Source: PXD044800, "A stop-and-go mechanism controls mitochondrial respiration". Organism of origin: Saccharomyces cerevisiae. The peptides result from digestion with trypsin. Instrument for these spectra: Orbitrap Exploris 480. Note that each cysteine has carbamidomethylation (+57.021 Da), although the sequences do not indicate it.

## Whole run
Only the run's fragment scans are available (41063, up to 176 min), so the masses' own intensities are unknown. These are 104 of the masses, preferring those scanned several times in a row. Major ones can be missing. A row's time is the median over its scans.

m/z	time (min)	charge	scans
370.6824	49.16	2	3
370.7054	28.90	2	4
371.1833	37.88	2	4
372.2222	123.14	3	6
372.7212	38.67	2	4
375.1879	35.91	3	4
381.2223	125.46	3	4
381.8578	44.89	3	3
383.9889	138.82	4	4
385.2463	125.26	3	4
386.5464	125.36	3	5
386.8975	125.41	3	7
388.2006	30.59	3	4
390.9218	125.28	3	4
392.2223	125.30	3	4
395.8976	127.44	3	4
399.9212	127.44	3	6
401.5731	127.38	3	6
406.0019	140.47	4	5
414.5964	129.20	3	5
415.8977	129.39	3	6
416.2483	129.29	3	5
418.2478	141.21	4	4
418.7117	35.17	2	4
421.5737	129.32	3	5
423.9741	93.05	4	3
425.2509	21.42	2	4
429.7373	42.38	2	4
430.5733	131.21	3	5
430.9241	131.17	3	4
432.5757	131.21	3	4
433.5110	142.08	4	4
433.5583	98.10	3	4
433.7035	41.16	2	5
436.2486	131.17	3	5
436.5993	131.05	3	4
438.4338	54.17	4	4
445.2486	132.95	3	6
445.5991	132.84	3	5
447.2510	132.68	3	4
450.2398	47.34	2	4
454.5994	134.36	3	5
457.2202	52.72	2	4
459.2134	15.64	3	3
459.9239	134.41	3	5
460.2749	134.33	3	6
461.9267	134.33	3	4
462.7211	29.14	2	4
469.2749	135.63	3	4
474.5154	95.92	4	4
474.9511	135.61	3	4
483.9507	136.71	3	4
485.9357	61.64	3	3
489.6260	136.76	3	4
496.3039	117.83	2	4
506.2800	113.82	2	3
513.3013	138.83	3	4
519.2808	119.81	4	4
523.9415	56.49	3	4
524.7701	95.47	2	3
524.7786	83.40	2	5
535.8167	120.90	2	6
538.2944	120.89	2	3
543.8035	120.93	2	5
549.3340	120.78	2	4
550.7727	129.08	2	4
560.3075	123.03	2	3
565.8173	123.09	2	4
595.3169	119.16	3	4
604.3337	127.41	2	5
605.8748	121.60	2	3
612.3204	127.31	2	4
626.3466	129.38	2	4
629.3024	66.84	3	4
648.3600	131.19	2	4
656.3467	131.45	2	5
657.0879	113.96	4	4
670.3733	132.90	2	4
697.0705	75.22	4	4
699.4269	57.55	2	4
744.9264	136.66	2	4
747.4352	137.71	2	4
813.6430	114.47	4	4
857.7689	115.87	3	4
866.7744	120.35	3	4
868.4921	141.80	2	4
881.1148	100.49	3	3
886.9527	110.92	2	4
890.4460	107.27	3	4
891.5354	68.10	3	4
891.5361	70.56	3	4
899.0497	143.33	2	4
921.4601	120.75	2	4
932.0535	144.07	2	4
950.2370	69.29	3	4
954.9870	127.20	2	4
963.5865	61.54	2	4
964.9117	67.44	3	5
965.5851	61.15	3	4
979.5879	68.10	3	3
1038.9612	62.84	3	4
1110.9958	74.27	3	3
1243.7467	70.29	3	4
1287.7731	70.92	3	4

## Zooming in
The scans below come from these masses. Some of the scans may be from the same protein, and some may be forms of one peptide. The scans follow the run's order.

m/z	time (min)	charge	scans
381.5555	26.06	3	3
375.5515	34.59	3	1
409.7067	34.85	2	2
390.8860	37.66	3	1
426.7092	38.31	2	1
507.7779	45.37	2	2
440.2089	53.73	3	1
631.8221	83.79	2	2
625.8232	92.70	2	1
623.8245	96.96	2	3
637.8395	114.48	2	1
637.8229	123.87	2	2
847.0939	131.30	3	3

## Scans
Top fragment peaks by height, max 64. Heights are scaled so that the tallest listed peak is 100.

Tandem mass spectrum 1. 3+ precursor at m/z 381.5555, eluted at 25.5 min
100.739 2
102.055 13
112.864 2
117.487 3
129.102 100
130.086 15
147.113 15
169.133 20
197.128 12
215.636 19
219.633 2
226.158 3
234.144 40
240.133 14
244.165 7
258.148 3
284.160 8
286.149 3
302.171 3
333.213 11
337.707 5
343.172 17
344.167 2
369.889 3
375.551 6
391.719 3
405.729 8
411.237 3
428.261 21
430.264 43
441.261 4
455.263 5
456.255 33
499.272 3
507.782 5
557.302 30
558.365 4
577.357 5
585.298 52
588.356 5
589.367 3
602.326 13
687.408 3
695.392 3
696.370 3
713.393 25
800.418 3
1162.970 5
Ion assignments: 129.102 is y1-18; 585.298 is b5; 430.264 is y4; 234.144 is y2; 456.255 is b4; 557.302 is a5; 713.393 is b6; 428.261 is a4; 169.133 is int(PV-28); 215.636 is y4^2+; 343.172 is b3; 130.086 is y1-17; 147.113 is y1; 102.055 is immonium E; 197.128 is int(PV); 333.213 is y3; 405.729 is b7^2+; 284.160 is int(PVS); 375.551 is precursor-18^3+; 455.263 is b8^2+; 558.365 is y5; 687.408 is y6; 286.149 is b2; 696.370 is b6-17
Possible identities:
- REGLEKPVSK (very high)

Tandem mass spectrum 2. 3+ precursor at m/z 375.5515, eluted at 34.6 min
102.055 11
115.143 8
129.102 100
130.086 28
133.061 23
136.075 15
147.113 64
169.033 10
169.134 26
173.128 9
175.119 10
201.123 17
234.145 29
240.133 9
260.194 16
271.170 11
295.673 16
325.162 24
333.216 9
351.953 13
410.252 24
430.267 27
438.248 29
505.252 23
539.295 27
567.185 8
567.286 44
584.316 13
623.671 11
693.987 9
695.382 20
Compared with scan 1, the neutral mass is about 18.01 Da lighter. Recurring here: that scan's y1, y2, y3 and y4. Moved by the same mass: that scan's b3 to 325.162, b4 to 438.248, b5 to 567.286, b6 to 695.382.
Ion assignments: 129.102 is y1-18; 147.113 is y1; 567.286 is b5; 438.248 is b4; 234.145 is y2; 130.086 is y1-17; 430.267 is y4; 539.295 is a5; 410.252 is a4; 325.162 is b3; 695.382 is b6; 271.170 is y5-17^2+; 102.055 is immonium E; 333.216 is y3
Possible identities:
- RE[Dehydrated]GLEKPVSK (high)

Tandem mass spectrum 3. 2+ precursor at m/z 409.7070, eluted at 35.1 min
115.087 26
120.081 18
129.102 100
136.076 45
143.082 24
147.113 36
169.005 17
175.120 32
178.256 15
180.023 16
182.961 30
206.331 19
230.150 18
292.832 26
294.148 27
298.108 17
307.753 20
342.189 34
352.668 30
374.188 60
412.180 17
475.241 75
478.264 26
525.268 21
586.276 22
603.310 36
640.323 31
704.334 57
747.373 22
Ion assignments: 129.102 is y1-18; 374.188 is y7^2+; 147.113 is y1; 342.189 is y7-64^2+; 294.148 is y2; 115.087 is a2; 478.264 is y4; 143.082 is b2; 747.373 is y7; 525.268 is b6; 230.150 is y2-64; 412.180 is b5
Possible identities:
- AATD[Dehydrated]ALM[Oxidation]K (low)
- AAT[Dehydrated]DALM[Oxidation]K (very low)
The fragments leave the site open.

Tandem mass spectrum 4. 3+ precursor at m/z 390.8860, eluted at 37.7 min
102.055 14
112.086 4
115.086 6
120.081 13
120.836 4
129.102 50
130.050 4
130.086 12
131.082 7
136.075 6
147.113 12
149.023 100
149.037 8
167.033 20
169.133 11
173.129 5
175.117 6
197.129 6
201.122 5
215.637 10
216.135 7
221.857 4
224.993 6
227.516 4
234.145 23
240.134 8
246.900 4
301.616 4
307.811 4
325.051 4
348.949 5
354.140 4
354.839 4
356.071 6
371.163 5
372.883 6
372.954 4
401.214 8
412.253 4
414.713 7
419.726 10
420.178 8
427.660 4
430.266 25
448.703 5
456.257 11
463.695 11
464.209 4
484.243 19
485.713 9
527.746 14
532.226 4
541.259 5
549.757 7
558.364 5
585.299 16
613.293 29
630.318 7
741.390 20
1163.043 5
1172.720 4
Compared with scan 1, this peptide measures about 27.99 Da heavier. The peaks in common include that scan's y1, y2, y4, y4^2+ and y5. Shifted by that mass, divided by the ion's charge: that scan's b3 to 371.163, b4 to 484.243, b5 to 613.293, b6 to 741.390, b7^2+ to 419.726.
Ion assignments: 129.102 is y1-18; 613.293 is b5; 430.266 is y4; 234.145 is y2; 741.390 is b6; 484.243 is b4; 585.299 is a5; 102.055 is immonium E; 130.086 is y1-17; 147.113 is y1; 456.257 is a4; 419.726 is b7^2+; 215.637 is y4^2+; 216.135 is y2-18; 558.364 is y5; 371.163 is b3; 412.253 is y4-18; 354.140 is b3-17; 112.086 is immonium R-17
Possible identities:
- [Formyl]-REGLEKPVSK (high)

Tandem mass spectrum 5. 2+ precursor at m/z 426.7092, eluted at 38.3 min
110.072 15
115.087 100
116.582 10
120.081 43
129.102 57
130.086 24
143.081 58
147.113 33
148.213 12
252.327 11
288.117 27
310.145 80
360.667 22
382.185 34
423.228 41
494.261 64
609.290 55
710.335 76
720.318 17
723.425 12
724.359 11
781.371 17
Ion assignments: 115.087 is a2; 310.145 is y2; 710.335 is y6; 494.261 is y4; 143.081 is b2; 129.102 is y1-18; 609.290 is y5; 423.228 is y3; 382.185 is y7-18^2+; 147.113 is y1; 288.117 is int(ATD); 130.086 is y1-17; 781.371 is y7
Possible identities:
- AATDALM[Dioxidation]K (high)

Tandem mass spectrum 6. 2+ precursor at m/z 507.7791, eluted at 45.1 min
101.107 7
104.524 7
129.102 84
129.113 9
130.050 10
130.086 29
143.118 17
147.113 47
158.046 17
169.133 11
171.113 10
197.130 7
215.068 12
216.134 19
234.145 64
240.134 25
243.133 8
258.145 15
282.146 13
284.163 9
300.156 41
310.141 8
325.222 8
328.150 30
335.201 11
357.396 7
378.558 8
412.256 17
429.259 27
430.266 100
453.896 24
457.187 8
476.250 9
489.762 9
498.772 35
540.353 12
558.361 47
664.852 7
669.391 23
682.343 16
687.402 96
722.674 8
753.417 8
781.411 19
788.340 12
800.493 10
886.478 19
Compared with scan 4, this peptide measures about 156.09 Da lighter. The peaks in common include scan 4's y1, y2, y4 and y5. Moved by the same mass: that scan's b3 to 215.068 (b2 here), b4 to 328.150 (b3 here).
Ion assignments: 430.266 is y4; 687.402 is y6; 129.102 is y1-18; 234.145 is y2; 558.361 is y5; 147.113 is y1; 300.156 is a3; 498.772 is precursor-18^2+; 328.150 is b3; 130.086 is y1-17; 429.259 is y8^2+; 240.134 is int(EK-18); 669.391 is y6-18; 781.411 is b7; 216.134 is y2-18; 412.256 is y4-18; 143.118 is int(GL-28); 158.046 is b1; 682.343 is b6; 258.145 is int(EK); 215.068 is b2; 540.353 is y5-18; 169.133 is int(PV-28); 335.201 is y6-18^2+; 800.493 is y7; 171.113 is int(GL); 130.050 is a1; 284.163 is int(PVS); 243.133 is int(LE); 753.417 is a7; 310.141 is b3-18; 457.187 is b4; 325.222 is int(KPV); 101.107 is immonium K; 197.130 is int(PV)
Possible identities:
- [Formyl]-EGLEKPVSK (high)

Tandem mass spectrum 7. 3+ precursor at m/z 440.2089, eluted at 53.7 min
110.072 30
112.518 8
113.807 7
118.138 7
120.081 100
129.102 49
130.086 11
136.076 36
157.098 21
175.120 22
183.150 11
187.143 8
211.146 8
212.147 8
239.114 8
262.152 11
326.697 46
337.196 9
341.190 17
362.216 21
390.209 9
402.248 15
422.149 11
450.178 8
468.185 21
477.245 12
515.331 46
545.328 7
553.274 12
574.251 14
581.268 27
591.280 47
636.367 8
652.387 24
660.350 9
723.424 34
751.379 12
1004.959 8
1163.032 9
Ion assignments: 120.081 is immonium F; 591.280 is y5; 110.072 is immonium H; 581.268 is b5; 175.120 is y1; 468.185 is b4; 477.245 is y4; 553.274 is a5; 262.152 is y2; 390.209 is y3; 450.178 is b4-18; 239.114 is b2
Possible identities:
- HTDNLFNSQSR (very high)

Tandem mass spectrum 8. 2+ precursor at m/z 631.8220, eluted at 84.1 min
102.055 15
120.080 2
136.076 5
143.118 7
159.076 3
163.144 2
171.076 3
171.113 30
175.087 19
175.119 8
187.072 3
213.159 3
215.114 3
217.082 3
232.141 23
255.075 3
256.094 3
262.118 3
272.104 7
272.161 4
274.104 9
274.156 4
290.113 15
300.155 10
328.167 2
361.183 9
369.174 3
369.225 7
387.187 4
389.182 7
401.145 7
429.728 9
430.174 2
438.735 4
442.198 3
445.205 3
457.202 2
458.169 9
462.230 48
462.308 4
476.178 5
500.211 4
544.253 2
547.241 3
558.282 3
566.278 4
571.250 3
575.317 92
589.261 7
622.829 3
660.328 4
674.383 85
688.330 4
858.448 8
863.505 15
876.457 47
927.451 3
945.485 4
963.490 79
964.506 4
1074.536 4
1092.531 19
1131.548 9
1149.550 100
Ion assignments: 1149.550 is y10; 575.317 is y5; 674.383 is y6; 963.490 is y8; 462.230 is y4; 876.457 is y7; 171.113 is b2; 232.141 is y2; 1092.531 is y9; 290.113 is int(SW[Oxidation]); 102.055 is immonium E; 300.155 is b3; 361.183 is y3; 429.728 is y7-18^2+; 1131.548 is y10-18; 274.104 is int(GES); 175.119 is y1; 858.448 is y7-18; 389.182 is int(SW[Oxidation]V); 272.104 is int(SW[Oxidation]-18); 143.118 is a2; 589.261 is b5; 476.178 is int(GESW[Oxidation]); 945.485 is y8-18; 387.187 is b4; 272.161 is a3; 688.330 is b6; 438.735 is y7^2+; 566.278 is y10-18^2+; 187.072 is int(GE); 369.174 is b4-18; 571.250 is b5-18; 262.118 is int(SW[Oxidation]-28); 217.082 is int(ES); 445.205 is y4-17; 159.076 is int(GE-28); 256.094 is int(GES-18); 215.114 is y2-17; 213.159 is int(VI)
Possible identities:
- IGESW[Oxidation]VITEGR (high)

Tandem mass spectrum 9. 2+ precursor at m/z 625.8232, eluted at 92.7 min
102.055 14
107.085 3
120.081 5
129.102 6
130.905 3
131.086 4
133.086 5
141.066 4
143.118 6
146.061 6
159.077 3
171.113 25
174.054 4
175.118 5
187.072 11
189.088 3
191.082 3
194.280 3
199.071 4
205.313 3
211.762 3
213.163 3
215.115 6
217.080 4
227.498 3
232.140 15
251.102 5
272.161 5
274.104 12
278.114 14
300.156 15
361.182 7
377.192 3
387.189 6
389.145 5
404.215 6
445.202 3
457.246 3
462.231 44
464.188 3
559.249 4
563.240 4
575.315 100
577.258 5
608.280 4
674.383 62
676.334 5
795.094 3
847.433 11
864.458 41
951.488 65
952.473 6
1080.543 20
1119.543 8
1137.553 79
Compared with scan 8, this peptide measures about 12.00 Da lighter. Shared peaks include that scan's b3, b4, y1, y2, y3, y4, y5 and y6. Moved by the same mass: scan 8's b5 to 577.258, b6 to 676.334, y7 to 864.458, y8 to 951.488, y9 to 1080.543.
Ion assignments: 575.315 is y5; 1137.553 is y10; 951.488 is y8; 674.383 is y6; 462.231 is y4; 864.458 is y7; 171.113 is b2; 1080.543 is y9; 300.156 is b3; 232.140 is y2; 102.055 is immonium E; 278.114 is int(SW[Trp->Kynurenin]); 274.104 is int(GES); 847.433 is y7-17; 187.072 is int(GE); 1119.543 is y10-18; 361.182 is y3; 143.118 is a2; 387.189 is b4; 215.115 is y2-17; 175.118 is y1; 676.334 is b6; 577.258 is b5; 272.161 is a3; 217.080 is int(ES); 199.071 is int(ES-18); 559.249 is b5-18; 445.202 is y4-17; 159.077 is int(GE-28); 189.088 is int(ES-28)
Possible identities:
- IGESW[Trp->Kynurenin]VITEGR (high)

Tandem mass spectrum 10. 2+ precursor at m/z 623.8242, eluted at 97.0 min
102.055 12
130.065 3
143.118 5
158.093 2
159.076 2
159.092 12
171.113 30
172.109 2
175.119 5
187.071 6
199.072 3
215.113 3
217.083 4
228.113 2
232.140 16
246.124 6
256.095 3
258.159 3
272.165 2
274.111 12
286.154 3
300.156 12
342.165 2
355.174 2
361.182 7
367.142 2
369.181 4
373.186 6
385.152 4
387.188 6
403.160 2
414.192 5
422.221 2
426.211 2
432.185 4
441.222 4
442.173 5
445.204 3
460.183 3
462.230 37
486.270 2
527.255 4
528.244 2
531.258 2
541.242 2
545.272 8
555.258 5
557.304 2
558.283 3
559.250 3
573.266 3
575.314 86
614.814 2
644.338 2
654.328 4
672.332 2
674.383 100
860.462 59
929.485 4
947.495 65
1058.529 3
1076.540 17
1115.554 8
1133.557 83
Relative to scan 9, the neutral mass is about 4.00 Da lighter. The peaks in common include that scan's b3, b4, y1, y2, y3, y4, y5 and y6. Shifted by that mass: that scan's b5 to 573.266, b6 to 672.332, y7 to 860.462, y8 to 947.495, y9 to 1076.540.
Ion assignments: 674.383 is y6; 575.314 is y5; 1133.557 is y10; 947.495 is y8; 860.462 is y7; 462.230 is y4; 171.113 is b2; 1076.540 is y9; 232.140 is y2; 102.055 is immonium E; 159.092 is immonium W; 300.156 is b3; 1115.554 is y10-18; 545.272 is a5; 361.182 is y3; 373.186 is int(SWV); 387.188 is b4; 187.071 is int(GE); 143.118 is a2; 175.119 is y1; 555.258 is b5-18; 929.485 is y8-18; 385.152 is int(ESW-18); 654.328 is b6-18; 217.083 is int(ES); 369.181 is b4-18; 445.204 is y4-17; 460.183 is int(GESW); 286.154 is int(WV); 1058.529 is y9-18; 199.072 is int(ES-18); 573.266 is b5; 215.113 is y2-17; 258.159 is int(WV-28); 558.283 is y5-17; 672.332 is b6; 422.221 is y7-17^2+; 403.160 is int(ESW); 557.304 is y5-18; 614.814 is precursor-18^2+; 158.093 is y1-17; 644.338 is a6; 159.076 is int(GE-28); 355.174 is int(SWV-18); 486.270 is int(SWVI)
Possible identities:
- IGESWVITEGR (very high)

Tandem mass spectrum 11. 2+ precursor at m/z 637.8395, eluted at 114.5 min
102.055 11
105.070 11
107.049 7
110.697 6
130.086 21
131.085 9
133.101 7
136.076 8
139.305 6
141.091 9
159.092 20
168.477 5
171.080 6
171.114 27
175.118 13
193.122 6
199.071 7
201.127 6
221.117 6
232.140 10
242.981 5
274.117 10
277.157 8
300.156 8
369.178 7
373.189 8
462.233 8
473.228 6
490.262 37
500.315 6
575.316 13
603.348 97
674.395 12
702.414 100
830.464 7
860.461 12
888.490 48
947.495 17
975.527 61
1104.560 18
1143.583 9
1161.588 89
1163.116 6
Ion assignments: none made
Possible identities: no peptide assigned

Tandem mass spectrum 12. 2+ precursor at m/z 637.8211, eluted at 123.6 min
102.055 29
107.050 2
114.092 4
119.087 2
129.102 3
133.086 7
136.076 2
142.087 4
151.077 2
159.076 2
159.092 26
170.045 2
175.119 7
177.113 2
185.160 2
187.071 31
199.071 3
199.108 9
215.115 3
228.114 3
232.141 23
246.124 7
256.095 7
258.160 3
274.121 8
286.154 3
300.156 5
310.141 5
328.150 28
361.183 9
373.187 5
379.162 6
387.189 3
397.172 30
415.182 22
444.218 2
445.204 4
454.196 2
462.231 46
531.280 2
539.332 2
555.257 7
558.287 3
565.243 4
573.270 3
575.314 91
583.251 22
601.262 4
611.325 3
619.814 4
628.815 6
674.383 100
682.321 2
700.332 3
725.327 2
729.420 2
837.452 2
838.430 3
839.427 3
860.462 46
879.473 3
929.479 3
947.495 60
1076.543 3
Against scan 10, this peptide measures about 27.99 Da heavier. The peaks in common include that scan's y2, y3, y4, y5, y6, y7, y8 and y9. Moved by the same mass: scan 10's b2 to 199.108, b3 to 328.150, b4 to 415.182, b5 to 601.262, b6 to 700.332.
Ion assignments: 674.383 is y6; 575.314 is y5; 947.495 is y8; 860.462 is y7; 462.231 is y4; 187.071 is int(GE); 397.172 is b4-18; 102.055 is immonium E; 328.150 is b3; 159.092 is immonium W; 232.141 is y2; 415.182 is b4; 583.251 is b5-18; 361.183 is y3; 199.108 is b2; 274.121 is int(SW); 175.119 is y1; 246.124 is int(SW-28); 628.815 is precursor-18^2+; 310.141 is b3-18; 300.156 is a3; 373.187 is int(SWV); 445.204 is y4-17; 142.087 is b1; 601.262 is b5; 114.092 is a1; 573.270 is a5; 286.154 is int(WV); 215.115 is y2-17; 258.160 is int(WV-28); 1076.543 is y9; 558.287 is y5-17; 387.189 is a4; 700.332 is b6; 929.479 is y8-18; 682.321 is b6-18; 159.076 is int(GE-28); 444.218 is y4-18
Possible identities:
- [Formyl]-IGESWVITEGR (high)

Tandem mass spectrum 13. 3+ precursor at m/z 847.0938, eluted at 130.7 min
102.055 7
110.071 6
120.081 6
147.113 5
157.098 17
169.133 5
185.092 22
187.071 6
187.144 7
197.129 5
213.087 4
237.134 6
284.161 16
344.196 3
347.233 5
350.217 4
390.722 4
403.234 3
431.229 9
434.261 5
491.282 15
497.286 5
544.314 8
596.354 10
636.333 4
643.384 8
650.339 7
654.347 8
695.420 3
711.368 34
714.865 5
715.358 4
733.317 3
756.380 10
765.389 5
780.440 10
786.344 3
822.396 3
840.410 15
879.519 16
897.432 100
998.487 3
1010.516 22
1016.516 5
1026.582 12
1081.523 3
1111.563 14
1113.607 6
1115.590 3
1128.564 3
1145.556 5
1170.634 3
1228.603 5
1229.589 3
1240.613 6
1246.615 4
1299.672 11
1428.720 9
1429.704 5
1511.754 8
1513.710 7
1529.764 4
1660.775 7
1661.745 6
Ion assignments: 897.432 is y9; 711.368 is y7; 185.092 is b2; 1010.516 is y10; 157.098 is a2; 284.161 is b3; 840.410 is y8; 491.282 is y5; 1111.563 is y11; 1026.582 is b9; 1299.672 is b12; 780.440 is b7; 756.380 is b14-18^2+; 1428.720 is b13; 431.229 is b4; 654.347 is y6; 544.314 is b5; 1511.754 is b14-18; 643.384 is b6; 102.055 is immonium E; 1513.710 is y15; 1660.775 is y16; 650.339 is b12^2+; 110.071 is immonium H; 187.071 is int(GE); 120.081 is immonium F; 237.134 is int(VH); 1113.607 is b10; 1240.613 is y12; 169.133 is int(PV-28); 434.261 is y4; 714.865 is b13^2+; 147.113 is y1; 347.233 is y3; 197.129 is int(PV); 497.286 is int(FIVH); 765.389 is b14^2+; 1529.764 is b14; 636.333 is y6-18; 390.722 is b7^2+; 350.217 is int(IVH); 998.487 is y19^2+; 403.234 is a4; 1170.634 is b11; 1128.564 is y21^2+; 822.396 is y8-18; 344.196 is int(PVF)
Possible identities:
- SPVFIVHVFSGEETLGEGYGSSLK (very high)

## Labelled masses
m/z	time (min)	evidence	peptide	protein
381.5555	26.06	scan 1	REGLEKPVSK	MRPL3
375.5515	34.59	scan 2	RE[Dehydrated]GLEKPVSK	MRPL3
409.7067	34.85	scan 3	AATD[Dehydrated]ALM[Oxidation]K (site uncertain)	MRPL3
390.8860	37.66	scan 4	[Formyl]-REGLEKPVSK	MRPL3
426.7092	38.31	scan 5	AATDALM[Dioxidation]K	MRPL3
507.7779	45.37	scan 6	[Formyl]-EGLEKPVSK	MRPL3
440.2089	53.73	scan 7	HTDNLFNSQSR	YDL183C
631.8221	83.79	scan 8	IGESW[Oxidation]VITEGR	COX26
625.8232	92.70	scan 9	IGESW[Trp->Kynurenin]VITEGR	COX26
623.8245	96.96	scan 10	IGESWVITEGR	COX26
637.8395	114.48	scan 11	unassigned	-
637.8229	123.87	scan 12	[Formyl]-IGESWVITEGR	COX26
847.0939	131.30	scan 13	SPVFIVHVFSGEETLGEGYGSSLK	MRPL3

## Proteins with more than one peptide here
- Scans 1, 2, 3, 4, 5, 6 and 13: 4 peptides of Large ribosomal subunit protein mL44 (MRPL3, P36516). These scans cover residues 313-322, 333-356 and 362-369 of its 390 residues.